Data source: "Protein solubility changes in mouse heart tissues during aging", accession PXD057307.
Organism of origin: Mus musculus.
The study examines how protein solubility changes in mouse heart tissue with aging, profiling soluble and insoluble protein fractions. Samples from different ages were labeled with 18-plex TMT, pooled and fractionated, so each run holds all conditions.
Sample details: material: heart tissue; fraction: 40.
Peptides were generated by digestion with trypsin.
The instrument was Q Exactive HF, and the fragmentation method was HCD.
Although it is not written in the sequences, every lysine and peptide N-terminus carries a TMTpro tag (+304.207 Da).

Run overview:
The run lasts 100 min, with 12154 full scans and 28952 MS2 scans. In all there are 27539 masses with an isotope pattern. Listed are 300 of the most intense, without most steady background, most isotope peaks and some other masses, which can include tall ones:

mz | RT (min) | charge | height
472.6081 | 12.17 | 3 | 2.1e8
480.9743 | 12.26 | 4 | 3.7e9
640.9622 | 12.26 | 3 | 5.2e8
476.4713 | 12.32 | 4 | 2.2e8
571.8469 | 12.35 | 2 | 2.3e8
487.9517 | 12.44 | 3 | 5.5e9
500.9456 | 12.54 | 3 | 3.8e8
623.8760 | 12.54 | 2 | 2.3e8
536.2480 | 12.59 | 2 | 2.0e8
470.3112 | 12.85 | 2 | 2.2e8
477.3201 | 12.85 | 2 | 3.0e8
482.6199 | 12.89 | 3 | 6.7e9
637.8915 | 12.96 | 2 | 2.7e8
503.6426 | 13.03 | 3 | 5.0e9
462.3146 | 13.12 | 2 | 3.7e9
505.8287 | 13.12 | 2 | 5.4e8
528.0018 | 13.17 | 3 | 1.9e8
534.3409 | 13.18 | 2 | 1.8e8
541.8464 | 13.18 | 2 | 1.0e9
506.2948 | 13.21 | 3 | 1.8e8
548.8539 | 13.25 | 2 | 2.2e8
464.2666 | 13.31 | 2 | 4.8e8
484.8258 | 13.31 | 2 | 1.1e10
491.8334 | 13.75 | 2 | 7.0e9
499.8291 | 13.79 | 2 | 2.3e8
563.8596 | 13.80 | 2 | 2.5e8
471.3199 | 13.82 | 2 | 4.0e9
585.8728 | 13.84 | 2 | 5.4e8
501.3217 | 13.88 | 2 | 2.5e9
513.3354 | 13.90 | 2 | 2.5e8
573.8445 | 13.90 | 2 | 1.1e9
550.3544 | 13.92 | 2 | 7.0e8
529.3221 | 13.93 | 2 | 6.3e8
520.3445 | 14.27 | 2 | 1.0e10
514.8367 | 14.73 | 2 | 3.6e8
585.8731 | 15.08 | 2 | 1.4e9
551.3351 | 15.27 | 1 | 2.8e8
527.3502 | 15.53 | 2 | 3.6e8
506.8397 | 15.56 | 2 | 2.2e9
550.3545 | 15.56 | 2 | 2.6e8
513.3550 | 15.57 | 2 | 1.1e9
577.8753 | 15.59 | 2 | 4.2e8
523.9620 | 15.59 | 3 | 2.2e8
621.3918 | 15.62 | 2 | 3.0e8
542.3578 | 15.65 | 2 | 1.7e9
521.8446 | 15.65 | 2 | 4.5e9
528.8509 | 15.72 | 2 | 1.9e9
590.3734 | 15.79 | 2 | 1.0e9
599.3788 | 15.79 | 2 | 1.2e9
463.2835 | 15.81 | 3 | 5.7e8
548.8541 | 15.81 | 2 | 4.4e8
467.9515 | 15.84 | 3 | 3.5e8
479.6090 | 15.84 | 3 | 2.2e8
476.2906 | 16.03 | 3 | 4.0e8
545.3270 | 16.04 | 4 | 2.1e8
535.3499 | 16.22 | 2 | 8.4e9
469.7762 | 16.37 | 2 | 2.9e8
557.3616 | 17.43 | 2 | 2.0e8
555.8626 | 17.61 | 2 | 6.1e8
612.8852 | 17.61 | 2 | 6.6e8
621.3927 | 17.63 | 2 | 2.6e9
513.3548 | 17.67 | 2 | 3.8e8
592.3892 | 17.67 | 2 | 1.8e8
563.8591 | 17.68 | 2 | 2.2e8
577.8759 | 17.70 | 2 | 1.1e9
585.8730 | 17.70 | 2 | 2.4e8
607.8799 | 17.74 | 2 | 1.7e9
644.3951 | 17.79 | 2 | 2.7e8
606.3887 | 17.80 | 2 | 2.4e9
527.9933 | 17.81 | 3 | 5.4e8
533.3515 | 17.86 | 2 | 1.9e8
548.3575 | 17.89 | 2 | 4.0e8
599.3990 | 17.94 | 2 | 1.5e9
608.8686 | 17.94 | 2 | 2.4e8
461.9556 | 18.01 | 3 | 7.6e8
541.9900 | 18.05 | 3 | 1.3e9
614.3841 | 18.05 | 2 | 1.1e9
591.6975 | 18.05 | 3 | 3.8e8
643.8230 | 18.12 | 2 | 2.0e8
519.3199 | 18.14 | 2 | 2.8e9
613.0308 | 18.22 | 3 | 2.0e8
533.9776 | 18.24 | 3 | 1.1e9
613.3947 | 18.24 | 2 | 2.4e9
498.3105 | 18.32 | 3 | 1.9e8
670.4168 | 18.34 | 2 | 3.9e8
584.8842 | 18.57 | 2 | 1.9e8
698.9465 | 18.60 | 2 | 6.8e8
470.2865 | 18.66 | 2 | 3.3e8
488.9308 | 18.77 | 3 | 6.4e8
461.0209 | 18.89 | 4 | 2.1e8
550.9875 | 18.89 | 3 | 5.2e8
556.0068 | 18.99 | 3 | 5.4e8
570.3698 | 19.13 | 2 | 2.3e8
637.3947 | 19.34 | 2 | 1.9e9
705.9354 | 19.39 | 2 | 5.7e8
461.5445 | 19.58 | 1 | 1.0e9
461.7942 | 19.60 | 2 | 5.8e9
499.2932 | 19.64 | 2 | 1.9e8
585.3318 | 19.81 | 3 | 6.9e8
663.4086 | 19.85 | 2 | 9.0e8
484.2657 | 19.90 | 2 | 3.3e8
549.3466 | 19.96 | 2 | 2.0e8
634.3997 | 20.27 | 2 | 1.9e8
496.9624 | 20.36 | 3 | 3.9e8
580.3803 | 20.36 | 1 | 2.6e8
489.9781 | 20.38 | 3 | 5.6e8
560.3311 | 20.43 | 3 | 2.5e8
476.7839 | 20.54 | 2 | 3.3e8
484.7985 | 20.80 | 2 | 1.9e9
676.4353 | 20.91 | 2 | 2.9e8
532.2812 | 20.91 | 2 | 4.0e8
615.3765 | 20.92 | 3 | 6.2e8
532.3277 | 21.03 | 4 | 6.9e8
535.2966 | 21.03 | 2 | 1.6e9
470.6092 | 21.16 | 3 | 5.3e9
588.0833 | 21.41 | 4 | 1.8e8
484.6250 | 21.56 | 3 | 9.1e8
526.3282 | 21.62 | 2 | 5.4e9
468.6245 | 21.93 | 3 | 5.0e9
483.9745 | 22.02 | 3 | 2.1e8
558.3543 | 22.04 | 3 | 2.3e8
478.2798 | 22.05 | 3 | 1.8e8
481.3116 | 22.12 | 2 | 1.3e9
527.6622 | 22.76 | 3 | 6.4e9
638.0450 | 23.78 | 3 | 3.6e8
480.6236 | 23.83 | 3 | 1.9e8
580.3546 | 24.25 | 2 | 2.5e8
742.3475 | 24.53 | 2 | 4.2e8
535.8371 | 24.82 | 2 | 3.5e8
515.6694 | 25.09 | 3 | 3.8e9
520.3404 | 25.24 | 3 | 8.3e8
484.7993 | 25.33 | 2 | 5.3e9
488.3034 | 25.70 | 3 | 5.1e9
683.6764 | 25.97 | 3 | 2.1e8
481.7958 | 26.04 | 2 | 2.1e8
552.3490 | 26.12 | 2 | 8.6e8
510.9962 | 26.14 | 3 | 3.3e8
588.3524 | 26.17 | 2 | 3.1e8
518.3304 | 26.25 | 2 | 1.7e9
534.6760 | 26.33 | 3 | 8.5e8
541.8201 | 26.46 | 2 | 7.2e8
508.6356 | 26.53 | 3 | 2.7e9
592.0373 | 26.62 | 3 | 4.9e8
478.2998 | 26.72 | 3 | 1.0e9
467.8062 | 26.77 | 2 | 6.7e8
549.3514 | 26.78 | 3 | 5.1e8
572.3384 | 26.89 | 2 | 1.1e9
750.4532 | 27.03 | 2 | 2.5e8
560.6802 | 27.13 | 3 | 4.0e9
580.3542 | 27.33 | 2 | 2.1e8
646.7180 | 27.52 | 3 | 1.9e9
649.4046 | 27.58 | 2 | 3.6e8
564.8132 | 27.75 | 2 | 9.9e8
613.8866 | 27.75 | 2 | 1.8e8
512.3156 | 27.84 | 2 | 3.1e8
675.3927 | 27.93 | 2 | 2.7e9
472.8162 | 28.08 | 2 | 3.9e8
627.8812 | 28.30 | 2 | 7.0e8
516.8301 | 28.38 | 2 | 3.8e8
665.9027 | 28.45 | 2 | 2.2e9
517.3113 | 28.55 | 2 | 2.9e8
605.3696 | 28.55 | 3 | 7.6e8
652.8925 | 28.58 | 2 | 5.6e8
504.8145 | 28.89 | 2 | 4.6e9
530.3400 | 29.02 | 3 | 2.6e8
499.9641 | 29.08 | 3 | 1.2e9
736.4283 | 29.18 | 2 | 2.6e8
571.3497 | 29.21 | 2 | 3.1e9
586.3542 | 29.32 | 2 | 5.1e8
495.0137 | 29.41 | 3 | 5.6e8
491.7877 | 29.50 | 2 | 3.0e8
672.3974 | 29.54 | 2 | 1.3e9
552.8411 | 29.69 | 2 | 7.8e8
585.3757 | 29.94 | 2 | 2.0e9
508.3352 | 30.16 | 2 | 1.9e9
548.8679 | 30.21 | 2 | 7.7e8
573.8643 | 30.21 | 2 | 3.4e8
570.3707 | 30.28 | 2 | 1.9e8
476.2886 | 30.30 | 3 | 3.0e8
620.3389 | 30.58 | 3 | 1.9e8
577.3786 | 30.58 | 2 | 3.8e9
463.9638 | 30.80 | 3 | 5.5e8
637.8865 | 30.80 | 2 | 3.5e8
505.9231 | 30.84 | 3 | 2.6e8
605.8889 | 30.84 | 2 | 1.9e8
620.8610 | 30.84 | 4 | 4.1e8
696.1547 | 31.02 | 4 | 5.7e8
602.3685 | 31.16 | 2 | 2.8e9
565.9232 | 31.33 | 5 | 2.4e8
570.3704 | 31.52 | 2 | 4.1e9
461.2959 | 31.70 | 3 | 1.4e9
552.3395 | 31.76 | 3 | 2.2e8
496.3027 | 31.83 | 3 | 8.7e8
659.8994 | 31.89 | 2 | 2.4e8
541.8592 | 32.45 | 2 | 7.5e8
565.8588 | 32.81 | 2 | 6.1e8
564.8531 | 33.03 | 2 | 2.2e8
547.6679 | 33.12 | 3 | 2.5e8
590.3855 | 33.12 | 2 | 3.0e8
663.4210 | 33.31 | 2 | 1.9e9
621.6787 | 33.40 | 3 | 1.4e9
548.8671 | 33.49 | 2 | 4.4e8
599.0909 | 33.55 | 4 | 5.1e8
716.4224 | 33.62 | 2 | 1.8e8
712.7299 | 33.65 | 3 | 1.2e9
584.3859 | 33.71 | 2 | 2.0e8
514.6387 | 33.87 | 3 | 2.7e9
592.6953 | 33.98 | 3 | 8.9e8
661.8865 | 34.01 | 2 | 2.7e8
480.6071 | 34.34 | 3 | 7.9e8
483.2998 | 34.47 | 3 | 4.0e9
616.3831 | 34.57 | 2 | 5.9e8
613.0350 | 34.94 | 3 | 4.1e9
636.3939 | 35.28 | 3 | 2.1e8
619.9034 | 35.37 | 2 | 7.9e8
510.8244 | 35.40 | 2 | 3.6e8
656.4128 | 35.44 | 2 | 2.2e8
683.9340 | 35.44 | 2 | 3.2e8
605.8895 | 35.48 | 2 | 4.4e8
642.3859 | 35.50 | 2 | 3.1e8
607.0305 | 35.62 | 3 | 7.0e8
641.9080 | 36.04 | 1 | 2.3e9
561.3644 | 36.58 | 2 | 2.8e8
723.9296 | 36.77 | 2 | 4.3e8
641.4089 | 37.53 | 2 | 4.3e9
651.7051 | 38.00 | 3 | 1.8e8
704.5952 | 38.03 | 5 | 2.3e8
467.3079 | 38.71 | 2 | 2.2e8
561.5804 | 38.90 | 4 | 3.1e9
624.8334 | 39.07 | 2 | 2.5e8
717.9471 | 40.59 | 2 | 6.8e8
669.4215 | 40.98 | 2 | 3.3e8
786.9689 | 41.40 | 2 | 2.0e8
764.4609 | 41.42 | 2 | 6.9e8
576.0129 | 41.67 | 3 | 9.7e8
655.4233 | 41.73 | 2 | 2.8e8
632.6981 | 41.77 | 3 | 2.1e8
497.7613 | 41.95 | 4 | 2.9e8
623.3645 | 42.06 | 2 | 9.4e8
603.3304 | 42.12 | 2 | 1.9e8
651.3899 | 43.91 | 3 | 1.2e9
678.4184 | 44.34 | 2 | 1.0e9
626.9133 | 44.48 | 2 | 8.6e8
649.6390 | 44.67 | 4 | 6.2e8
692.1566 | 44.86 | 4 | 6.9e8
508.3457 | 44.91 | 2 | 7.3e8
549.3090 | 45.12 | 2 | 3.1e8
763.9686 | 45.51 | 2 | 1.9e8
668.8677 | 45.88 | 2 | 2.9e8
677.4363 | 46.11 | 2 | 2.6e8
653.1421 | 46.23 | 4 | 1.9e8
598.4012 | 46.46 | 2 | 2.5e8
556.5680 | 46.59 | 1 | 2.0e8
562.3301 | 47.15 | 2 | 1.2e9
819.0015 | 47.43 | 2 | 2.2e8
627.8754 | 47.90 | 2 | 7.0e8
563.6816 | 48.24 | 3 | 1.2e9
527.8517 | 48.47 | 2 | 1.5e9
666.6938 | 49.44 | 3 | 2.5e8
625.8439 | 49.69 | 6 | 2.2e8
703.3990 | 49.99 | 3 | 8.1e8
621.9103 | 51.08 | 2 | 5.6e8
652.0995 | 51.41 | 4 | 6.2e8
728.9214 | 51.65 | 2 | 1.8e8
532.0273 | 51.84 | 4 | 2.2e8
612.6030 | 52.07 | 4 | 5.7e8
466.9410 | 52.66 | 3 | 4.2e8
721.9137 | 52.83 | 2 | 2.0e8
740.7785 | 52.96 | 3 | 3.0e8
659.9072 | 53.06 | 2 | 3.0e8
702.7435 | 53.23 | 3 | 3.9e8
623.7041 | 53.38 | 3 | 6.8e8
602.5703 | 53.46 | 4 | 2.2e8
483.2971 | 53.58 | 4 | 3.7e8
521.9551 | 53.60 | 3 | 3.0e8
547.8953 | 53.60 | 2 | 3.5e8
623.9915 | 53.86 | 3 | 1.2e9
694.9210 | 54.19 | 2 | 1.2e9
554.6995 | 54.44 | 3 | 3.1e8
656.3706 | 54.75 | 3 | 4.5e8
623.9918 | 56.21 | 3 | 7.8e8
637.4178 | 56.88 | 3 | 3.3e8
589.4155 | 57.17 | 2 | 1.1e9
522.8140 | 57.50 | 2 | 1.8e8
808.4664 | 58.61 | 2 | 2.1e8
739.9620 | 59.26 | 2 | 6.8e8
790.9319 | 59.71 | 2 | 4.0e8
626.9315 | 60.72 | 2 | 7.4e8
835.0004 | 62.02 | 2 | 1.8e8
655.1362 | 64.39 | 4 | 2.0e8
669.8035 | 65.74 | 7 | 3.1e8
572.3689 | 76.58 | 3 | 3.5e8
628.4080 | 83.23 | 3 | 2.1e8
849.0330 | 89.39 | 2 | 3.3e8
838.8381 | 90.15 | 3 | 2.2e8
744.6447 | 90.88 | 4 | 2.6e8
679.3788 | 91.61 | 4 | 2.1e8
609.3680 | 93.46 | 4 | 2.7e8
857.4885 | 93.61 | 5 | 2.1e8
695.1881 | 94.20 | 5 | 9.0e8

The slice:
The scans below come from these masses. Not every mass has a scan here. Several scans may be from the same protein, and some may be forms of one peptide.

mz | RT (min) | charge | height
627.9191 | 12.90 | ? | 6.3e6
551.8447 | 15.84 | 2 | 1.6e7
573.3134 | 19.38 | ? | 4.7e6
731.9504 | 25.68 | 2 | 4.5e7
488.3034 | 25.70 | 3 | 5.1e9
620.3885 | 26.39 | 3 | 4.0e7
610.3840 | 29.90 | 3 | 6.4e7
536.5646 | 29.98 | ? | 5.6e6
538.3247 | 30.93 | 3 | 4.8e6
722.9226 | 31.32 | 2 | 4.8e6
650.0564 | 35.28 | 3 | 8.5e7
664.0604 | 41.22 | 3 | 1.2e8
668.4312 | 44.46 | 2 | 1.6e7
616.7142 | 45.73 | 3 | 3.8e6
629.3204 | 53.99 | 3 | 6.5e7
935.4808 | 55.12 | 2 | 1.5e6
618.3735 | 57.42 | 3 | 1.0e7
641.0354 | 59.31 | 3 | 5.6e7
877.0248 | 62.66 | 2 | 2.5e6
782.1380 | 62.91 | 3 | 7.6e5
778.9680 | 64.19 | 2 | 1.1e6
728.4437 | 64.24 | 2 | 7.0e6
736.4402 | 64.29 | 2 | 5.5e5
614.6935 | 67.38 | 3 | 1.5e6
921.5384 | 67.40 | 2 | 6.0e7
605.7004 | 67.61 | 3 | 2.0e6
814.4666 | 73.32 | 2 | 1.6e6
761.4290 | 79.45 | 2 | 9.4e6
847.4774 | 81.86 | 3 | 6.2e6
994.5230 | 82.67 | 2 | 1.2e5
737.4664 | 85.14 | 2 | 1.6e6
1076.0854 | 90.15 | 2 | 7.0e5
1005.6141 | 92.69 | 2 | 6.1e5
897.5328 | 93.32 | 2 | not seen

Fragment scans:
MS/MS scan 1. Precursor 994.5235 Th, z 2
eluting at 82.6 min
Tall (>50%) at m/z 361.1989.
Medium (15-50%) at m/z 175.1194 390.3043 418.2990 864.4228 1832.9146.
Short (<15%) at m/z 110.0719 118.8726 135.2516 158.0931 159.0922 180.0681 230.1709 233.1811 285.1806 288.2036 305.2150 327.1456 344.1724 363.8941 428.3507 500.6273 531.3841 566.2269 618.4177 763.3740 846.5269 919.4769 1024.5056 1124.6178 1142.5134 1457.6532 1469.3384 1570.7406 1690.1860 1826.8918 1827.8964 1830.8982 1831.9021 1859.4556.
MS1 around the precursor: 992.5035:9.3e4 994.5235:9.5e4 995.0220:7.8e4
Fragment annotation: {"158.0931": "y1-NH3", "159.0922": "Imm-W", "175.1194": "y1", "305.2150": "intact tag", "344.1724": "y2-NH3", "361.1989": "y2", "390.3043": "a1", "418.2990": "b1", "531.3841": "b2", "618.4177": "b3", "763.3740": "y6", "846.5269": "b5", "864.4228": "y7", "1124.6178": "b7", "1142.5134": "y9", "1457.6532": "y12", "1570.7406": "y13"}
Best match: IISVEYDTSLSDWR (confidence 99%)
From: Protein SERAC1 (Serac1, Q3U213)

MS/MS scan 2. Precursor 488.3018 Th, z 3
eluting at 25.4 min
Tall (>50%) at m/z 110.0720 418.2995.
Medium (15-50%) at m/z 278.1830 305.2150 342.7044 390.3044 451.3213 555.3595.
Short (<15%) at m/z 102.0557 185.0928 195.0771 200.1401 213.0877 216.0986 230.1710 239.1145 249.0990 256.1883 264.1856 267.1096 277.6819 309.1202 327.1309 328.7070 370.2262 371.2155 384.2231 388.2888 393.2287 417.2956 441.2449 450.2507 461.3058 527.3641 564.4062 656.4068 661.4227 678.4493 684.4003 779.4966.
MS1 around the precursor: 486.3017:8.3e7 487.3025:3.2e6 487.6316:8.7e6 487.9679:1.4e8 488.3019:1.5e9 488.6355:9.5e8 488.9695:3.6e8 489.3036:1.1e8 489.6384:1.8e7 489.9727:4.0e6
Fragment annotation: {"102.0557": "Imm-E", "110.0720": "Imm-H", "216.0986": "int TN", "239.1145": "int HE-CO", "249.0990": "int HE-H2O", "267.1096": "int HE", "278.1830": "b2(2+)", "305.2150": "intact tag", "342.7044": "b3(2+)", "384.2231": "b4-H2O(2+)", "390.3044": "a1", "393.2287": "b4(2+)", "418.2995": "b1", "441.2449": "b5-H2O(2+)", "450.2507": "b5(2+)", "451.3213": "y1", "527.3641": "a2", "555.3595": "b2", "564.4062": "y2", "656.4068": "a3", "661.4227": "y3-NH3", "678.4493": "y3", "684.4003": "b3", "779.4966": "y4"}
Best match: IHETNLK (confidence 99%)
From: Aconitate hydratase, mitochondrial (Aco2, Q99KI0)

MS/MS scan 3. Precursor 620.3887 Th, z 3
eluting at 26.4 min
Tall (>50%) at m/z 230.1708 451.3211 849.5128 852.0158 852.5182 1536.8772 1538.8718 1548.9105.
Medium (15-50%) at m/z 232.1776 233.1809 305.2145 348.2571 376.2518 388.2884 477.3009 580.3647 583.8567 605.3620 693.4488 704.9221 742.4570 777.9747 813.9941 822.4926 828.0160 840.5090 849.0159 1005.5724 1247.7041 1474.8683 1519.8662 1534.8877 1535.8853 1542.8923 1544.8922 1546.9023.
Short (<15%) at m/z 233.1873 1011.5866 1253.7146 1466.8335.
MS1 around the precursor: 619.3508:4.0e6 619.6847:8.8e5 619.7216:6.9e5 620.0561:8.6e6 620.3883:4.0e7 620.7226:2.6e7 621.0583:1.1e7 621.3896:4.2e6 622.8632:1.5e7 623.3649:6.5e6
Fragment annotation: {"305.2145": "intact tag", "348.2571": "a1", "376.2518": "b1", "451.3211": "y1", "477.3009": "b2", "580.3647": "y2", "583.8567": "b5(2+)", "605.3620": "b3", "693.4488": "y3", "704.9221": "b7(2+)", "742.4570": "y7(2+)", "822.4926": "y4"}
Best match: ATQKEIEK (confidence 99%)
From: Dystrophin (Dmd, P11531)

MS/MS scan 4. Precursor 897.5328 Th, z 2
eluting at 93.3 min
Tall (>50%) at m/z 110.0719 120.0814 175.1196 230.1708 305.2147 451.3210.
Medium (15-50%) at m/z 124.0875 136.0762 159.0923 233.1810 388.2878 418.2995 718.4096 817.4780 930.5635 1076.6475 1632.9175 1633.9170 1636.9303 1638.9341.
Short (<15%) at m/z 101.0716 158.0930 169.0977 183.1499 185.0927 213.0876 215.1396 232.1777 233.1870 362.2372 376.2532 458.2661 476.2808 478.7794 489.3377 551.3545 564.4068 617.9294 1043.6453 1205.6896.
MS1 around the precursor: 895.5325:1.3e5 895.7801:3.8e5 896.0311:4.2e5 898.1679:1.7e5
Fragment annotation: {"101.0716": "Imm-Q", "120.0814": "Imm-F", "158.0930": "y1-NH3", "175.1196": "y1", "305.2147": "intact tag", "362.2372": "b1", "458.2661": "b2-H2O", "476.2808": "b2", "718.4096": "b4", "817.4780": "b5", "930.5635": "b6", "1043.6453": "b7", "1076.6475": "y9", "1205.6896": "y10"}
Best match: GNLEVLLFTIQSR (confidence 99%)
From: Spectrin beta chain, erythrocytic (Sptb, P15508)

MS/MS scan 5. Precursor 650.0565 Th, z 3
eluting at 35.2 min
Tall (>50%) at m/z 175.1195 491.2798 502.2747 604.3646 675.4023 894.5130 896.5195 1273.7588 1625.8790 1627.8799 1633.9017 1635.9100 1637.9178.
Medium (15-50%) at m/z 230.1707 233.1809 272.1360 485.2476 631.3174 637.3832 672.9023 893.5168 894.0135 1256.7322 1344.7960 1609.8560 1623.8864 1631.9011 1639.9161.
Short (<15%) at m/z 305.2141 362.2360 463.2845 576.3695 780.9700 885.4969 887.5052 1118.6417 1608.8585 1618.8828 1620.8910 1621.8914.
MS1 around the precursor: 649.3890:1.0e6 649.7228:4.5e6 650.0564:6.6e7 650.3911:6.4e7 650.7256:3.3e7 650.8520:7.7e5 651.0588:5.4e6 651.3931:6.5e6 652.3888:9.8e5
Fragment annotation: {"175.1195": "y1", "272.1360": "y2-NH3", "305.2141": "intact tag", "362.2360": "b1", "463.2845": "a2", "485.2476": "y4-NH3", "491.2798": "b2", "502.2747": "y4", "576.3695": "a3", "604.3646": "b3", "631.3174": "y5", "637.3832": "y8(2+)", "672.9023": "y9(2+)", "675.4023": "b4", "780.9700": "b9(2+)", "1256.7322": "y8-NH3", "1273.7588": "y8", "1344.7960": "y9"}
Best match: GEIAPLKENVNR (confidence 99%)
From: Dystrophin (Dmd, P11531)

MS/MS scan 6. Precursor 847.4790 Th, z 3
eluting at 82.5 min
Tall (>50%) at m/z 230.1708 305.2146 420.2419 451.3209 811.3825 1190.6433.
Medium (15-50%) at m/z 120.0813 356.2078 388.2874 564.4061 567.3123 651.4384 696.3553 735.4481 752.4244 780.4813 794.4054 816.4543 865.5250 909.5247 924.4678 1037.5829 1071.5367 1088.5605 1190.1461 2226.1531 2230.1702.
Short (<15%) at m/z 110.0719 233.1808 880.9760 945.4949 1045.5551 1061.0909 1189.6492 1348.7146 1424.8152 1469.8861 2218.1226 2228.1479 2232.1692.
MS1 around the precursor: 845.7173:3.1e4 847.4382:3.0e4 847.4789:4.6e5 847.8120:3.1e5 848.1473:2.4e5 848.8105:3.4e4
Fragment annotation: {"120.0813": "Imm-F", "305.2146": "intact tag", "420.2419": "b1", "451.3209": "y1", "564.4061": "y2", "567.3123": "b2", "651.4384": "y3", "696.3553": "b3", "735.4481": "y7(2+)", "752.4244": "b7(2+)", "780.4813": "y4", "811.3825": "b4", "816.4543": "b8(2+)", "865.5250": "y9(2+)", "880.9760": "b9(2+)", "909.5247": "y5", "924.4678": "b5", "945.4949": "b10(2+)", "1037.5829": "y6", "1045.5551": "b12(2+)", "1061.0909": "y12(2+)", "1071.5367": "b6", "1469.8861": "y7"}
Best match: DFEDLFKQEESLK (confidence 99%)
From: Dystrophin (Dmd, P11531)

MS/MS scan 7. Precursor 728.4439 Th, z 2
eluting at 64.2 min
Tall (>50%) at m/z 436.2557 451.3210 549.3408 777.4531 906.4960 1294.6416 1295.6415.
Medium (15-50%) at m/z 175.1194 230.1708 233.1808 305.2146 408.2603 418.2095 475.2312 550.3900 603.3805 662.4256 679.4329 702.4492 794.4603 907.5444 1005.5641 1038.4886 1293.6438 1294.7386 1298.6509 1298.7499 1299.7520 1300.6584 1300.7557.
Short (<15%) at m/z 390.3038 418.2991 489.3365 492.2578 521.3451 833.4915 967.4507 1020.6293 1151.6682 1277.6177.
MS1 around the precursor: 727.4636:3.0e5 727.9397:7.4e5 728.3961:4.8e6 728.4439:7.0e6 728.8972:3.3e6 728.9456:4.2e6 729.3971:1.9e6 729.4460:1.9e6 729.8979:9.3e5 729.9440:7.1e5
Fragment annotation: {"305.2146": "intact tag", "408.2603": "a1", "436.2557": "b1", "451.3210": "y1", "521.3451": "a2", "549.3408": "b2", "550.3900": "y2", "662.4256": "b3", "679.4329": "y3", "777.4531": "b4", "794.4603": "y4", "906.4960": "b5", "907.5444": "y5", "1005.5641": "b6", "1020.6293": "y6"}
Best match: MILDEVK (confidence 99%)
From: Dystrophin (Dmd, P11531)
Apparently also in the isolation window: LANVMMGPYR (2+, m/z 728.40): y1 175.1194, b2 489.3365, y4 492.2578, b3 603.3805, b4 702.4492, b5 833.4915, y8 967.4507, y9 1038.4886

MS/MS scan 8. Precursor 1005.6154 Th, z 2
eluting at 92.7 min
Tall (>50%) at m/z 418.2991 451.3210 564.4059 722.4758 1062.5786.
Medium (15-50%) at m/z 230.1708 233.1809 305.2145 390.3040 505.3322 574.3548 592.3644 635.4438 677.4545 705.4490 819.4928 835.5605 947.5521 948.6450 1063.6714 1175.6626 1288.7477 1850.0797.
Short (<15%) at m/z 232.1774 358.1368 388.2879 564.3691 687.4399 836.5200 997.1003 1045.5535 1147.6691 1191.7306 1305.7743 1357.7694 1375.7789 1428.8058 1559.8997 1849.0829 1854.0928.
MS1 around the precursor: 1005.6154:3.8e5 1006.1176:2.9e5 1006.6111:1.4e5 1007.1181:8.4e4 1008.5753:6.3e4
Fragment annotation: {"305.2145": "intact tag", "358.1368": "int NQD", "390.3040": "a1", "418.2991": "b1", "451.3210": "y1", "505.3322": "b2", "564.3691": "a3", "564.4059": "y2", "574.3548": "b3-H2O", "592.3644": "b3", "635.4438": "y3", "677.4545": "a4", "687.4399": "b4-H2O", "705.4490": "b4", "722.4758": "y4", "819.4928": "b5", "835.5605": "y5", "947.5521": "b6", "948.6450": "y6", "997.1003": "precursor-NH3(2+)", "1045.5535": "b7-NH3", "1062.5786": "b7", "1063.6714": "y7", "1147.6691": "a8", "1175.6626": "b8", "1191.7306": "y8", "1288.7477": "b9", "1305.7743": "y9", "1357.7694": "b10-H2O", "1375.7789": "b10", "1428.8058": "b11-H2O", "1559.8997": "b12"}
Best match: LSSLNQDLLSALK (confidence 99%)
From: Dystrophin (Dmd, P11531)

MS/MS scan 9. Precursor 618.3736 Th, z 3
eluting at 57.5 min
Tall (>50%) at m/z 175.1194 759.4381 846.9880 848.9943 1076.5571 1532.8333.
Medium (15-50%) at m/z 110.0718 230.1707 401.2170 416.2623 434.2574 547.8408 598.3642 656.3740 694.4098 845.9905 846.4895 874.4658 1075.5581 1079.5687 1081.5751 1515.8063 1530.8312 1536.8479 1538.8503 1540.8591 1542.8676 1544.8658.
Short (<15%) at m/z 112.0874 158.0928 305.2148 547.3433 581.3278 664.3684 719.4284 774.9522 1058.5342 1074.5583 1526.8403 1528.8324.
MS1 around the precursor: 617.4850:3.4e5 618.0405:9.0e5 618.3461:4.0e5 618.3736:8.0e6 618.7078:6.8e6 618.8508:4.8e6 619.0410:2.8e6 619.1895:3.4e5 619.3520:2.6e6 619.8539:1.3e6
Fragment annotation: {"112.0874": "Imm-R-NH3", "158.0928": "y1-NH3", "175.1194": "y1", "305.2148": "intact tag", "416.2623": "y3", "434.2574": "b1", "547.3433": "b2", "547.8408": "b4(2+)", "598.3642": "b5(2+)", "719.4284": "b7(2+)", "759.4381": "y6", "874.4658": "y7"}
Best match: EIKDTIEQLR (confidence 99%)
From: DnaJ homolog subfamily C member 28 (Dnajc28, Q8VCE1)

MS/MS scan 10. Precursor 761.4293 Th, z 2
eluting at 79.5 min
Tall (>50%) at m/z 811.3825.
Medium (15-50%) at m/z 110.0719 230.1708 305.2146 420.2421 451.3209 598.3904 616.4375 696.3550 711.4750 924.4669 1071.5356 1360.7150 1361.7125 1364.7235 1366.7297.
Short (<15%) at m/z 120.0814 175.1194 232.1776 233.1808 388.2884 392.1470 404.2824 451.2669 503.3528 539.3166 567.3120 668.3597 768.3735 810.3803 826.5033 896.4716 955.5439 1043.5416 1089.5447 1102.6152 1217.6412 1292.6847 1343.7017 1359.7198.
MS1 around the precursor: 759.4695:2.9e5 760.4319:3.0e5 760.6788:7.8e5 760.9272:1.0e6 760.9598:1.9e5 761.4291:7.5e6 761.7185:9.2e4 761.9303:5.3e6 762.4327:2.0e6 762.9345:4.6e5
Relative to scan 6, this peptide measures about 1018.57 Da lighter. Recurring here: scan 6's b1, b2, b3, b4, b5, b6 and y1.
Fragment annotation: {"120.0814": "Imm-F", "305.2146": "intact tag", "392.1470": "int FED", "420.2421": "b1", "451.3209": "y1", "539.3166": "a2", "567.3120": "b2", "598.3904": "y2", "668.3597": "a3", "696.3550": "b3", "711.4750": "y3", "811.3825": "b4", "826.5033": "y4", "896.4716": "a5", "924.4669": "b5", "955.5439": "y5", "1043.5416": "a6", "1071.5356": "b6", "1102.6152": "y6"}
Best match: DFEDLFK (confidence 99%)
From: Dystrophin (Dmd, P11531)

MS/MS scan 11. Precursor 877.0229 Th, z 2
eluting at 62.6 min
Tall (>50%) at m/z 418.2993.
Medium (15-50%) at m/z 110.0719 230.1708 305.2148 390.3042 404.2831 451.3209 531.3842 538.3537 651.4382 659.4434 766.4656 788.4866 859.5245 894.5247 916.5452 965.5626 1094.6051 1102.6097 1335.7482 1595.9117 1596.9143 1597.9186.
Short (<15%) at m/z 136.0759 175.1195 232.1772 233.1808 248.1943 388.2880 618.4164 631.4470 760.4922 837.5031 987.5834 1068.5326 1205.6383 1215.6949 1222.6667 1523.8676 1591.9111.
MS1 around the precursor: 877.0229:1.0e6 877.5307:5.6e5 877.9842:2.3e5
Fragment annotation: {"305.2148": "intact tag", "390.3042": "a1", "418.2993": "b1", "451.3209": "y1", "531.3842": "b2", "538.3537": "y2", "631.4470": "a3", "651.4382": "y3", "659.4434": "b3", "760.4922": "a4", "766.4656": "y4", "788.4866": "b4", "837.5031": "y5", "859.5245": "b5", "894.5247": "y6", "916.5452": "b6", "965.5626": "y7", "987.5834": "b7", "1094.6051": "y8", "1102.6097": "b8", "1205.6383": "y9-NH3", "1215.6949": "b9", "1222.6667": "y9", "1335.7482": "y10"}
Best match: ILQEAGADISK (confidence 99%)
From: N-acetyltaurine hydrolase (Pter, Q60866)

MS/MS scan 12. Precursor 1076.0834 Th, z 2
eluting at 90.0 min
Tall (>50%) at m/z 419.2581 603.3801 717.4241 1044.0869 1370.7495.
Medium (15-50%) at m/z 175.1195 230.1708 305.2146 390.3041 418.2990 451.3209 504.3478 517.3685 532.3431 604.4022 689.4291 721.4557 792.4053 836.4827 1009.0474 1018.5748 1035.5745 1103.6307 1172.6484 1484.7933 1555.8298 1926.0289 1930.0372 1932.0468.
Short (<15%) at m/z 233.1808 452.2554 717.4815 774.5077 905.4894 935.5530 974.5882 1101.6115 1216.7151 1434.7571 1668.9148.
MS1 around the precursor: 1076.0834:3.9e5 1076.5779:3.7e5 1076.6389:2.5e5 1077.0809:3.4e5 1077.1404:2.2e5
Fragment annotation: {"175.1195": "y1", "305.2146": "intact tag", "419.2581": "b1", "504.3478": "a2", "532.3431": "b2", "603.3801": "b3", "689.4291": "a4", "717.4241": "b4", "792.4053": "y7", "905.4894": "y8", "1018.5748": "y9", "1044.0869": "precursor-CH4SO(2+)", "1101.6115": "y10-CH4SO", "1172.6484": "y11-CH4SO", "1370.7495": "y13-CH4SO", "1434.7571": "y13", "1484.7933": "y14-CH4SO", "1555.8298": "y15-CH4SO", "1668.9148": "y16-CH4SO"}
Best match: NIANPTAM(+15.99)LLSATNMLR (confidence 99%)
From: Isocitrate dehydrogenase [NAD] subunit, mitochondrial (Idh3b, Q91VA7)

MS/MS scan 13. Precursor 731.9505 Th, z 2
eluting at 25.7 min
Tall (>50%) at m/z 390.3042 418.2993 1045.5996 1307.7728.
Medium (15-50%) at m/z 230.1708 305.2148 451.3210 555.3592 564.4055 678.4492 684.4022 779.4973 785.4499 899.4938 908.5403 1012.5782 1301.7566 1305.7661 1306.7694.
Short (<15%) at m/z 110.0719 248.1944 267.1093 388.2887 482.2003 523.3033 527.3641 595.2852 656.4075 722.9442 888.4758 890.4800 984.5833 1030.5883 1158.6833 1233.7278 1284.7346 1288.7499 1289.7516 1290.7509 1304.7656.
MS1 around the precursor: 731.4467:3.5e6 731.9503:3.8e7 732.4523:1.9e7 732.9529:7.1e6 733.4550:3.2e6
Same neutral mass as scan 2, in a different charge state and at about the same time. The peaks in common include that scan's b1, b2, b3, y1, y2, y3 and y4.
Fragment annotation: {"110.0719": "Imm-H", "267.1093": "int HE", "305.2148": "intact tag", "390.3042": "a1", "418.2993": "b1", "451.3210": "y1", "482.2003": "int HETN", "523.3033": "y6(2+)", "527.3641": "a2", "555.3592": "b2", "564.4055": "y2", "656.4075": "a3", "678.4492": "y3", "684.4022": "b3", "722.9442": "precursor-H2O(2+)", "779.4973": "y4", "785.4499": "b4", "899.4938": "b5", "908.5403": "y5", "984.5833": "a6", "1012.5782": "b6", "1045.5996": "y6"}
Best match: IHETNLK (confidence 99%)
From: Aconitate hydratase, mitochondrial (Aco2, Q99KI0)

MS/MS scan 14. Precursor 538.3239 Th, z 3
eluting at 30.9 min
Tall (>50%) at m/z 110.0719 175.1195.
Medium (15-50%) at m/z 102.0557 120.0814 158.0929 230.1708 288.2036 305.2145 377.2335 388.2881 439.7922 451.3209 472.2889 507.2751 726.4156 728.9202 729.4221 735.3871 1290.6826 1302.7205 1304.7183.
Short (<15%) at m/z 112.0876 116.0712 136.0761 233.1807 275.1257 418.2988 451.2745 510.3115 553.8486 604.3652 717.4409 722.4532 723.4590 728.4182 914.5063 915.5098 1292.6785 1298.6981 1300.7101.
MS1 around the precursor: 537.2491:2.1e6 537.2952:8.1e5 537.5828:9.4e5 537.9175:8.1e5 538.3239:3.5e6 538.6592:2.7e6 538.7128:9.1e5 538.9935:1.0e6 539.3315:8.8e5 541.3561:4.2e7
Fragment annotation: {"112.0876": "Imm-R-NH3", "158.0929": "y1-NH3", "175.1195": "y1", "305.2145": "intact tag", "439.7922": "y5(2+)", "507.2751": "b2", "553.8486": "y7(2+)", "735.3871": "b4"}
Best match: SDLDTLKGR (confidence 90%)
From: Triokinase/FMN cyclase (Tkfc, Q8VC30)

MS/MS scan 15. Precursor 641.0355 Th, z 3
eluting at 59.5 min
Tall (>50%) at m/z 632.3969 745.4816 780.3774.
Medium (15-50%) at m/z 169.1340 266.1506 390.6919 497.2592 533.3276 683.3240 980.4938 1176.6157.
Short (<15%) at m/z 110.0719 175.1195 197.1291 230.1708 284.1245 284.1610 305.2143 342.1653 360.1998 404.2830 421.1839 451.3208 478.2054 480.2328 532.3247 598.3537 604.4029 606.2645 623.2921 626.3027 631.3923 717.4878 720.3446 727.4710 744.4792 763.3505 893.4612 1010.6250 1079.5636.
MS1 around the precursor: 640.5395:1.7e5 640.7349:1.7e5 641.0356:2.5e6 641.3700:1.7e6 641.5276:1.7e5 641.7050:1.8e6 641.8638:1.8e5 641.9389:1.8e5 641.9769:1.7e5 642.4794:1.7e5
Fragment annotation: {"110.0719": "Imm-H", "169.1340": "int PV-CO", "175.1195": "y1", "197.1291": "int PV", "266.1506": "int PVS-H2O", "284.1245": "int PGE", "284.1610": "int PVS", "305.2143": "intact tag", "342.1653": "y6(2+)", "360.1998": "y3", "390.6919": "y7(2+)", "404.2830": "b1", "421.1839": "int PGEH", "478.2054": "int PGEHG", "480.2328": "y4-NH3", "497.2592": "y4", "533.3276": "b2", "604.4029": "a3", "606.2645": "int PGEHGQ", "626.3027": "y5", "632.3969": "b3", "683.3240": "y6", "717.4878": "a4", "727.4710": "b4-H2O", "745.4816": "b4", "763.3505": "y7-NH3", "780.3774": "y7", "893.4612": "y8", "980.4938": "y9", "1010.6250": "b7-H2O", "1079.5636": "y10", "1176.6157": "y11"}
Best match: VEVLPVSLPGEHGQR (confidence 99%)
From: Fibronectin (Fn1, P11276)

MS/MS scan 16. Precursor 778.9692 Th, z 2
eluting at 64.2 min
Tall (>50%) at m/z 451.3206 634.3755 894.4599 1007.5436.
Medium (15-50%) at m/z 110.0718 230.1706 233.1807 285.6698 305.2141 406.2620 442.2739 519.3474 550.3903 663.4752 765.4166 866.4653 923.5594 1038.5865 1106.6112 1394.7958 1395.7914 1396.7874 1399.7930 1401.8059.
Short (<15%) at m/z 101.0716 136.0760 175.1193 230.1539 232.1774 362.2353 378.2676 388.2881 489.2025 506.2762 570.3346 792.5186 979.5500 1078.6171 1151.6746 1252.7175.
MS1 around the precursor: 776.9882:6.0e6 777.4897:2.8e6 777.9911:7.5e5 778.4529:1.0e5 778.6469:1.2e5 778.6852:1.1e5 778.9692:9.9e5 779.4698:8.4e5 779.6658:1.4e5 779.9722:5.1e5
Fragment annotation: {"305.2141": "intact tag", "378.2676": "a1", "406.2620": "b1", "451.3206": "y1", "489.2025": "int IDME", "519.3474": "b2", "550.3903": "y2", "634.3755": "b3", "663.4752": "y3", "765.4166": "b4", "792.5186": "y4", "866.4653": "a5", "894.4599": "b5", "923.5594": "y5", "979.5500": "a6", "1007.5436": "b6", "1038.5865": "y6", "1078.6171": "a7", "1106.6112": "b7", "1151.6746": "y7"}
Best match: TIDMELVK (confidence 99%)
From: Transforming growth factor beta-1 proprotein (Tgfb1, P04202)

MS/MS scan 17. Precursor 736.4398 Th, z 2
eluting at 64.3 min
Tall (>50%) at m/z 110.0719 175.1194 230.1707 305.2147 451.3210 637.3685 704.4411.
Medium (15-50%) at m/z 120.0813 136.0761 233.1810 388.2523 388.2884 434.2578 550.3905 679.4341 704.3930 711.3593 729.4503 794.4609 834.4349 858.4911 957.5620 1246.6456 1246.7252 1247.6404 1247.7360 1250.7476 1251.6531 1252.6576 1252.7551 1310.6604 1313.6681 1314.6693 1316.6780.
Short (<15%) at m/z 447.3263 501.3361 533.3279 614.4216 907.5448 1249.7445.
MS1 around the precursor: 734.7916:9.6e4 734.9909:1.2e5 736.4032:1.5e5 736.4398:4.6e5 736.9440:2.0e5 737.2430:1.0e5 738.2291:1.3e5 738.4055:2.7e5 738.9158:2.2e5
Against scan 7, this peptide measures about 15.99 Da heavier. Shared peaks include that scan's y1, y2, y3, y4 and y5.
Fragment annotation: {"305.2147": "intact tag", "451.3210": "y1", "501.3361": "b2-CH4SO", "550.3905": "y2", "614.4216": "b3-CH4SO", "679.4341": "y3", "704.4411": "precursor-CH4SO(2+)", "729.4503": "b4-CH4SO", "794.4609": "y4", "858.4911": "b5-CH4SO", "907.5448": "y5", "957.5620": "b6-CH4SO"}
Best match: M(+15.99)ILDEVK (confidence 99%)
From: Dystrophin (Dmd, P11531)

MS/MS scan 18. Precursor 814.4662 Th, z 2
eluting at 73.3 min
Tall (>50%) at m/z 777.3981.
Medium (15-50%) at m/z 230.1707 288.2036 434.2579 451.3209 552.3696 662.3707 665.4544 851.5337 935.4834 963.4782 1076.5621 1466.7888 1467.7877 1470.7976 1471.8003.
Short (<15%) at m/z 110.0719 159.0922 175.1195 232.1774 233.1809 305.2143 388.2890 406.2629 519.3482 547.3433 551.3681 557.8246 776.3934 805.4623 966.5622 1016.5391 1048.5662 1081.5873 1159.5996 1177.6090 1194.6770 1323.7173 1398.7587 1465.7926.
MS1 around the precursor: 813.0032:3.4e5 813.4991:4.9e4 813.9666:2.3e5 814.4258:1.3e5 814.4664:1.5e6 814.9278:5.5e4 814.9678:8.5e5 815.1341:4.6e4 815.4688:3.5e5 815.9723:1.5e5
Fragment annotation: {"159.0922": "Imm-W", "305.2143": "intact tag", "406.2629": "a1", "434.2579": "b1", "451.3209": "y1", "519.3482": "a2", "547.3433": "b2", "552.3696": "y2", "662.3707": "b3", "665.4544": "y3", "777.3981": "b4", "805.4623": "precursor-H2O(2+)", "851.5337": "y4", "935.4834": "a5", "963.4782": "b5", "966.5622": "y5", "1048.5662": "a6", "1076.5621": "b6", "1081.5873": "y6", "1159.5996": "b7-H2O", "1177.6090": "b7", "1194.6770": "y7"}
Best match: ELDDWLTK (confidence 99%)
From: Dystrophin (Dmd, P11531)

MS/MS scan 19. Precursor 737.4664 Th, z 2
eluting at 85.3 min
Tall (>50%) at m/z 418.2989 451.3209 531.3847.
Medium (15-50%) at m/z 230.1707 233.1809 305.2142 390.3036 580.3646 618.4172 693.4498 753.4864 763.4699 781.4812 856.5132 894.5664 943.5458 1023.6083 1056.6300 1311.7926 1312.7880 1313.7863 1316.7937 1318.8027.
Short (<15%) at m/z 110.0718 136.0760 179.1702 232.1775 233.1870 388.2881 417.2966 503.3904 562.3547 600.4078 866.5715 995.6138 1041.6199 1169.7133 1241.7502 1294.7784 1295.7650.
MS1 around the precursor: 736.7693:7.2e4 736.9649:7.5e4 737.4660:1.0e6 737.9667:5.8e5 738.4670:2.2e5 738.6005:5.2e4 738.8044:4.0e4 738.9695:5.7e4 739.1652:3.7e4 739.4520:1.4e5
Fragment annotation: {"136.0760": "Imm-Y", "305.2142": "intact tag", "390.3036": "a1", "418.2989": "b1", "451.3209": "y1", "503.3904": "a2", "531.3847": "b2", "562.3547": "y2-H2O", "580.3646": "y2", "600.4078": "b3-H2O", "618.4172": "b3", "693.4498": "y3", "753.4864": "a4", "763.4699": "b4-H2O", "781.4812": "b4", "856.5132": "y4", "866.5715": "a5", "894.5664": "b5", "943.5458": "y5", "995.6138": "a6", "1023.6083": "b6", "1056.6300": "y6"}
Best match: LLSYLEK (confidence 80%); alternatively LISYLEK (confidence 15%)
Leucine and isoleucine cannot be told apart here.
From: Dystrophin (Dmd, P11531) (or a close relative)

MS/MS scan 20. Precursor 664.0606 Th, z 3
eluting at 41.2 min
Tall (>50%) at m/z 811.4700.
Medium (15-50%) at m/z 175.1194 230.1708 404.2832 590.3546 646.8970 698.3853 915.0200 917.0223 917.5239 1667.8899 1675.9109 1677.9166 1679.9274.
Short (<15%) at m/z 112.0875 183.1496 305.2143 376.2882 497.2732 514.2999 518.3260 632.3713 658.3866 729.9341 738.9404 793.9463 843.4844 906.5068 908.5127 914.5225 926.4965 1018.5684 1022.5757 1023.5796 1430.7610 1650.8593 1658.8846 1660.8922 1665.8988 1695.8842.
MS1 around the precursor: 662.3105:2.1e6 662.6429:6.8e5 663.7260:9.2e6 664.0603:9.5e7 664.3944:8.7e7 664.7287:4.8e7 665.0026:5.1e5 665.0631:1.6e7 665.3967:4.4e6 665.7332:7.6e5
Fragment annotation: {"112.0875": "Imm-R-NH3", "175.1194": "y1", "305.2143": "intact tag", "376.2882": "a1", "404.2832": "b1", "497.2732": "y4-NH3", "514.2999": "y4", "518.3260": "b2", "590.3546": "b5(2+)", "632.3713": "b3", "646.8970": "b6(2+)", "658.3866": "precursor-NH3(3+)", "698.3853": "y6", "729.9341": "b8-H2O(2+)", "738.9404": "b8(2+)", "793.9463": "y11(2+)", "811.4700": "y7", "926.4965": "y8"}
Best match: VNNKDLPSPIER (confidence 99%)
From: Immunoglobulin heavy constant gamma 2B (Ighg2b, P01867)

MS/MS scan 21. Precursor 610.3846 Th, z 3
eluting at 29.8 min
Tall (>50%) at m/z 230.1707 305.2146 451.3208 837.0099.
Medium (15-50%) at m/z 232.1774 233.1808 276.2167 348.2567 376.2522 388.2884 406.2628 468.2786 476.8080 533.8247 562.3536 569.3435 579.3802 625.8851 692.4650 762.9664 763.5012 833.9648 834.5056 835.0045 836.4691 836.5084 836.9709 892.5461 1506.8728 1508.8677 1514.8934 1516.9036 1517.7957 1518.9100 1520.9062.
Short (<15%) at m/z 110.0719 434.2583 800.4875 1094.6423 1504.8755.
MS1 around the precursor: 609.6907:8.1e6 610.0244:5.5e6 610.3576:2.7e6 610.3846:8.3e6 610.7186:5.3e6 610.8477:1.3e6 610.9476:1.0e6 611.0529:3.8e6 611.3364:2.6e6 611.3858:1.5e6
Fragment annotation: {"305.2146": "intact tag", "348.2567": "a1", "376.2522": "b1", "451.3208": "y1", "533.8247": "b4(2+)", "562.3536": "y2-NH3", "569.3435": "b5(2+)", "579.3802": "y2", "625.8851": "b6(2+)", "692.4650": "y3", "763.5012": "y4", "892.5461": "y5"}
Best match: AKEEALQK (confidence 99%)
From: Dystrophin (Dmd, P11531)

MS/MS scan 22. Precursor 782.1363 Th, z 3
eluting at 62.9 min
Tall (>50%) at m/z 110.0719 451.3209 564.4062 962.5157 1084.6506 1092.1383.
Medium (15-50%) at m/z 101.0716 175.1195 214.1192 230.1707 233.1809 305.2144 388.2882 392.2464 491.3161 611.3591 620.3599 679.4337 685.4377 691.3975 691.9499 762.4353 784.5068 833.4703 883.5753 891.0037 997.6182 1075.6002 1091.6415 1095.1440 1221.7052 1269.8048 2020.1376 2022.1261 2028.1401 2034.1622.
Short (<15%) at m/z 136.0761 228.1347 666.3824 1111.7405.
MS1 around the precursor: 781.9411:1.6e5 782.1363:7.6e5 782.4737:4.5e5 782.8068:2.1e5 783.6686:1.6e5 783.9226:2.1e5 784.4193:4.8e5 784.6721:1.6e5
Fragment annotation: {"214.1192": "int AAA", "305.2144": "intact tag", "392.2464": "b1", "451.3209": "y1", "491.3161": "b2", "564.4062": "y2", "620.3599": "b3", "679.4337": "y3", "691.3975": "b4", "691.9499": "y7(2+)", "762.4353": "b5", "833.4703": "b6", "891.0037": "b12(2+)", "962.5157": "b7", "1075.6002": "b8", "1111.7405": "y4", "1269.8048": "y6"}
Best match: SVEAAAELSAKDLK (confidence 99%)
From: Parathymosin (Ptms, Q9D0J8)

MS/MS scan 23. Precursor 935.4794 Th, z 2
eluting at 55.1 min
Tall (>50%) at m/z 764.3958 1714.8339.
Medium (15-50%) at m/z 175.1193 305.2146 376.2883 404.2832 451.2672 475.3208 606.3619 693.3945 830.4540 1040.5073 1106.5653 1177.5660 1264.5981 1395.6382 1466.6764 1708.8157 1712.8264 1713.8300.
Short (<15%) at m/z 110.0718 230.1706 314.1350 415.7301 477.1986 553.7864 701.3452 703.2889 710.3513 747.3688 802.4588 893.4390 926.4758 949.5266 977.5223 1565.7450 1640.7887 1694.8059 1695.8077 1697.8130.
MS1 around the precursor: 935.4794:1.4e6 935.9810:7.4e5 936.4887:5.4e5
Fragment annotation: {"110.0718": "Imm-H", "175.1193": "y1", "305.2146": "intact tag", "314.1350": "int EPS", "376.2883": "a1", "404.2832": "b1", "451.2672": "y3", "475.3208": "b2", "477.1986": "int PSEY", "553.7864": "b7(2+)", "606.3619": "b3", "693.3945": "b4", "701.3452": "b10-H2O(2+)", "710.3513": "b10(2+)", "747.3688": "y6-NH3", "764.3958": "y6", "802.4588": "a5", "830.4540": "b5", "893.4390": "y7", "926.4758": "precursor-H2O(2+)", "949.5266": "a6", "977.5223": "b6", "1040.5073": "y8", "1106.5653": "b7", "1177.5660": "y9", "1264.5981": "y10", "1395.6382": "y11", "1466.6764": "y12"}
Best match: VAMSHFEPSEYIR (confidence 99%)
From: Aconitate hydratase, mitochondrial (Aco2, Q99KI0)

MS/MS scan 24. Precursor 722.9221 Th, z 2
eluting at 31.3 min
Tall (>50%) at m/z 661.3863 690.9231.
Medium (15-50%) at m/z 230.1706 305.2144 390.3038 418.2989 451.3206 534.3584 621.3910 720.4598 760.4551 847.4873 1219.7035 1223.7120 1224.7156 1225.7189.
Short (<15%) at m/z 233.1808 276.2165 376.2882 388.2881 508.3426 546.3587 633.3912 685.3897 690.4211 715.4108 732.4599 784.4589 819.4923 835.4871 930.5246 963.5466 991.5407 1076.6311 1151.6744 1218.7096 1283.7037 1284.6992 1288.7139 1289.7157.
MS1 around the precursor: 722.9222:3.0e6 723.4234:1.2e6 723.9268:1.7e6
Fragment annotation: {"305.2144": "intact tag", "390.3038": "a1", "418.2989": "b1", "451.3206": "y1", "534.3584": "y2-CH4SO", "546.3587": "b2", "621.3910": "y3-CH4SO", "633.3912": "a3", "661.3863": "b3", "685.3897": "y3", "690.9231": "precursor-CH4SO(2+)", "720.4598": "y4-CH4SO", "732.4599": "a4", "760.4551": "b4", "784.4589": "y4", "819.4923": "a5", "835.4871": "y5-CH4SO", "847.4873": "b5", "930.5246": "b6-CH4SO", "963.5466": "y6-CH4SO"}
Best match: LQDVSM(+15.99)K (confidence 99%)
From: Dystrophin (Dmd, P11531)

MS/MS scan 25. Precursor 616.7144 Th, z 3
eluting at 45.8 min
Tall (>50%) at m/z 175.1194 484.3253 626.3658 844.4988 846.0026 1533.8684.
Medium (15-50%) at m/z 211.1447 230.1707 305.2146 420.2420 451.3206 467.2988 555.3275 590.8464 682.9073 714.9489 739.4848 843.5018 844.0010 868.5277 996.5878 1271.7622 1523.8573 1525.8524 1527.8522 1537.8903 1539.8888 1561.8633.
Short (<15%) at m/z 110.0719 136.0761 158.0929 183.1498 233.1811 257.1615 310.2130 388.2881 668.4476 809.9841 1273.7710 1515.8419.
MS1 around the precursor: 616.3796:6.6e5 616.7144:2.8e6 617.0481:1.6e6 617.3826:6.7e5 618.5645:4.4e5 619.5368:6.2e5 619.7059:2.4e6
Fragment annotation: {"158.0929": "y1-NH3", "175.1194": "y1", "183.1498": "int IP-CO", "211.1447": "int IP", "257.1615": "y2-NH3", "305.2146": "intact tag", "310.2130": "int PLV", "420.2420": "b1", "467.2988": "y4-NH3", "484.3253": "y4", "555.3275": "b4(2+)", "590.8464": "b5(2+)", "626.3658": "b6(2+)", "668.4476": "y6", "682.9073": "b7(2+)", "714.9489": "y10(2+)", "739.4848": "y7", "868.5277": "y8", "996.5878": "y9"}
Best match: DKQEAAIPLVR (confidence 99%)
From: Ras GTPase-activating protein 3 (Rasa3, Q60790)

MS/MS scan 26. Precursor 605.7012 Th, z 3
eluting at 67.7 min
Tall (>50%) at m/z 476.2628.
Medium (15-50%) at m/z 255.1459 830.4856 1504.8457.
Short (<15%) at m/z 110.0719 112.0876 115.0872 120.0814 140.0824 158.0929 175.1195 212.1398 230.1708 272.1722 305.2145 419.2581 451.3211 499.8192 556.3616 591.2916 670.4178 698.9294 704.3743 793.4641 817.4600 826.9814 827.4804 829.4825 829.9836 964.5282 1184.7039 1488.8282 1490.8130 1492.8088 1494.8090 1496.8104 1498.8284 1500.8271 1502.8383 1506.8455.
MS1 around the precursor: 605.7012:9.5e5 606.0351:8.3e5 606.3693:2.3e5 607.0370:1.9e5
Fragment annotation: {"112.0876": "Imm-R-NH3", "120.0814": "Imm-F", "158.0929": "y1-NH3", "175.1195": "y1", "255.1459": "y2-NH3", "272.1722": "y2", "305.2145": "intact tag", "419.2581": "b1", "476.2628": "y4", "499.8192": "b3(2+)", "556.3616": "b4(2+)", "591.2916": "y5", "670.4178": "b6(2+)", "698.9294": "b7(2+)", "704.3743": "y6", "817.4600": "y7", "964.5282": "y8"}
Best match: NKFLIDGFPR (confidence 99%)
From: UMP-CMP kinase (Cmpk1, Q9DBP5)

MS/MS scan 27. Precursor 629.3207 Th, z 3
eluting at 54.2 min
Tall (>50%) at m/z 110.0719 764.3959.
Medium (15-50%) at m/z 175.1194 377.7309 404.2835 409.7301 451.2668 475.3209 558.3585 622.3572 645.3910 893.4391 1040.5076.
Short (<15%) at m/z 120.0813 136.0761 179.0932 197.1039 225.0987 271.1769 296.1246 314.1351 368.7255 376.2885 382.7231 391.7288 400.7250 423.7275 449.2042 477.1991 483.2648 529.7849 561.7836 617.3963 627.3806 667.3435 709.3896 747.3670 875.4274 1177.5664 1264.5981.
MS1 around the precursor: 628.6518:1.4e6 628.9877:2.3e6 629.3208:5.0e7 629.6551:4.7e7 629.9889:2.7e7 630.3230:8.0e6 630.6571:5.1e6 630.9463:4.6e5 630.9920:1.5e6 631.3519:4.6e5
Against scan 23, this peptide measures about 16.00 Da heavier. Recurring here: that scan's b2, y1, y3, y6, y7, y8, y9 and y10. Shifted by that mass, divided by the ion's charge: scan 23's b3 to 622.3572, b4 to 709.3896, b7(2+) to 561.7836.
Fragment annotation: {"110.0719": "Imm-H", "120.0813": "Imm-F", "136.0761": "Imm-Y", "175.1194": "y1", "197.1039": "int SH-CO", "225.0987": "int SH", "271.1769": "y2-NH3", "296.1246": "int EPS-H2O", "314.1351": "int EPS", "376.2885": "a1", "404.2835": "b1", "423.7275": "b5(2+)", "451.2668": "y3", "475.3209": "b2", "477.1991": "int PSEY", "558.3585": "b3-CH4SO", "561.7836": "b7(2+)", "622.3572": "b3", "645.3910": "b4-CH4SO", "667.3435": "y5", "709.3896": "b4", "747.3670": "y6-NH3", "764.3959": "y6", "875.4274": "y7-H2O", "893.4391": "y7", "1040.5076": "y8", "1177.5664": "y9", "1264.5981": "y10"}
Best match: VAM(+15.99)SHFEPSEYIR (confidence 99%)
From: Aconitate hydratase, mitochondrial (Aco2, Q99KI0)

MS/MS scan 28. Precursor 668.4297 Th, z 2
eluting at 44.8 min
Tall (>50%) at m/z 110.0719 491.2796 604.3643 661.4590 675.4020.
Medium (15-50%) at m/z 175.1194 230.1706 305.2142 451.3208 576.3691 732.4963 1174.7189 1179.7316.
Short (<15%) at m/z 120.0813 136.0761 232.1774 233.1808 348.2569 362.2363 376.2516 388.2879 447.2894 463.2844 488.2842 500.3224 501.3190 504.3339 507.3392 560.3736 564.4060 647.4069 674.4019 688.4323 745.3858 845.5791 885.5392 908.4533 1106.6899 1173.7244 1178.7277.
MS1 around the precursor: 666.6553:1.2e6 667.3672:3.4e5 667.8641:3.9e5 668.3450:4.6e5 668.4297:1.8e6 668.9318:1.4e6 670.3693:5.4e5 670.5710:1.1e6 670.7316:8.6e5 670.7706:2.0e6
Against scan 5, the neutral mass is about 612.30 Da lighter. Shared peaks include scan 5's b1, b2, b3 and b4. Shifted by that mass: scan 5's y8 to 661.4590 (y3 here), y9 to 732.4963 (y4 here).
Fragment annotation: {"305.2142": "intact tag", "362.2363": "b1", "451.3208": "y1", "463.2844": "a2", "491.2796": "b2", "564.4060": "y2", "576.3691": "a3", "604.3643": "b3", "647.4069": "a4", "661.4590": "y3", "675.4020": "b4", "732.4963": "y4", "845.5791": "y5", "885.5392": "b6"}
Best match: GEIAPLK (confidence 99%)
From: Dystrophin (Dmd, P11531)

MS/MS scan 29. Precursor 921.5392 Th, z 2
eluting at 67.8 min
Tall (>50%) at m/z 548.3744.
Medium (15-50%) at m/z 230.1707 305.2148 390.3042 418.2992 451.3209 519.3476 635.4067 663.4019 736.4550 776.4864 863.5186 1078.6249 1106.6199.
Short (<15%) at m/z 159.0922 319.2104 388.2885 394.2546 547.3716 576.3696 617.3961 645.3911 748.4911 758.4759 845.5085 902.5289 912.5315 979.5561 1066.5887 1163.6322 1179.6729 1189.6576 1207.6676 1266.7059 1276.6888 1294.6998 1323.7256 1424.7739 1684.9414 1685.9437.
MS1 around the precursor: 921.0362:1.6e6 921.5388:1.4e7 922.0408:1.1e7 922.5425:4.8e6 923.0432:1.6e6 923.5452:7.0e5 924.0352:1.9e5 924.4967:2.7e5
Fragment annotation: {"159.0922": "Imm-W", "305.2148": "intact tag", "390.3042": "a1", "418.2992": "b1", "451.3209": "y1", "519.3476": "b2", "548.3744": "y2", "576.3696": "b3", "617.3961": "y3-H2O", "635.4067": "y3", "645.3911": "b4-H2O", "663.4019": "b4", "736.4550": "y4", "748.4911": "a5", "758.4759": "b5-H2O", "776.4864": "b5", "845.5085": "b6-H2O", "863.5186": "b6", "902.5289": "b7-H2O", "912.5315": "precursor-H2O(2+)", "979.5561": "y6", "1066.5887": "y7", "1078.6249": "a8", "1106.6199": "b8", "1179.6729": "y8", "1189.6576": "b9-H2O", "1207.6676": "b9", "1266.7059": "y9", "1276.6888": "b10-H2O", "1294.6998": "b10", "1323.7256": "y10", "1424.7739": "y11"}
Best match: LTGSLSGWTSPK (confidence 99%)
From: Aconitate hydratase, mitochondrial (Aco2, Q99KI0)

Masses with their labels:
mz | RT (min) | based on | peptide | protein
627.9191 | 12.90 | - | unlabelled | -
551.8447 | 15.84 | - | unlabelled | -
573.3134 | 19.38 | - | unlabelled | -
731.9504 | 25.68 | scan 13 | IHETNLK | Aco2
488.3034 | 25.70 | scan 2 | IHETNLK | Aco2
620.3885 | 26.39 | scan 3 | ATQKEIEK | Dmd
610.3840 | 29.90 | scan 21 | AKEEALQK | Dmd
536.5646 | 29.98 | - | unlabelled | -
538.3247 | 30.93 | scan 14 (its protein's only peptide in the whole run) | SDLDTLKGR | Tkfc (rests on one peptide)
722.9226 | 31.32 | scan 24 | LQDVSM(+15.99)K | Dmd
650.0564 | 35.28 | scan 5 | GEIAPLKENVNR | Dmd
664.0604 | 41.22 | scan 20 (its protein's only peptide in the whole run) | VNNKDLPSPIER | Ighg2b (rests on one peptide)
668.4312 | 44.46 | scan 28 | GEIAPLK | Dmd
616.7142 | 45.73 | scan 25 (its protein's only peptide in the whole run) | DKQEAAIPLVR | Rasa3 (rests on one peptide)
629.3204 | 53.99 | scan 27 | VAM(+15.99)SHFEPSEYIR | Aco2
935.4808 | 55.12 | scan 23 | VAMSHFEPSEYIR | Aco2
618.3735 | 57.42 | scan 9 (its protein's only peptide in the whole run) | EIKDTIEQLR | Dnajc28 (rests on one peptide)
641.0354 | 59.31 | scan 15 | VEVLPVSLPGEHGQR | Fn1
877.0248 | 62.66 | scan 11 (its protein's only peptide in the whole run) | ILQEAGADISK | Pter (rests on one peptide)
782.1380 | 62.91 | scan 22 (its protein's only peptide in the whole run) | SVEAAAELSAKDLK | Ptms (rests on one peptide)
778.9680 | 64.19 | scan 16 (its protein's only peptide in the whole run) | TIDMELVK | Tgfb1 (rests on one peptide)
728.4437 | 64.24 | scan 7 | MILDEVK | Dmd
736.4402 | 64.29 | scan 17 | M(+15.99)ILDEVK | Dmd
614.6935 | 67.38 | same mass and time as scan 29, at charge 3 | LTGSLSGWTSPK | Aco2
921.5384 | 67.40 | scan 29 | LTGSLSGWTSPK | Aco2
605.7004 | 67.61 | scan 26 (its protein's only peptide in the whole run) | NKFLIDGFPR | Cmpk1 (rests on one peptide)
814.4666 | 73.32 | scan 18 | ELDDWLTK | Dmd
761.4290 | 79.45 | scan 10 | DFEDLFK | Dmd
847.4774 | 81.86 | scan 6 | DFEDLFKQEESLK | Dmd
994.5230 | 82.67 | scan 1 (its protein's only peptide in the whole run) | IISVEYDTSLSDWR | Serac1 (rests on one peptide)
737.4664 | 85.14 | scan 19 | LLSYLEK (I or L uncertain) | Dmd (or a close relative)
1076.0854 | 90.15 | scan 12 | NIANPTAM(+15.99)LLSATNMLR | Idh3b
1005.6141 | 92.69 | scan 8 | LSSLNQDLLSALK | Dmd
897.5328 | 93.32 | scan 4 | GNLEVLLFTIQSR | Sptb

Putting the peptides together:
- Scans 2, 13, 23, 27 and 29: 3 peptides of Aconitate hydratase, mitochondrial (Aco2, Q99KI0). These scans cover residues 32-44, 234-245 and 694-700 of its 780 residues.
- Scans 3, 5, 6, 7, 8, 10, 17, 18, 19, 21, 24 and 28: 11 peptides of Dystrophin (Dmd, P11531). These scans cover residues 461-468, 622-634, 1205-1212, 1273-1279, 1453-1459, 1478-1484, 1618-1625, 2029-2041 and 2976-2987 of its 3678 residues. 1 of the peptides could also come from a close relative.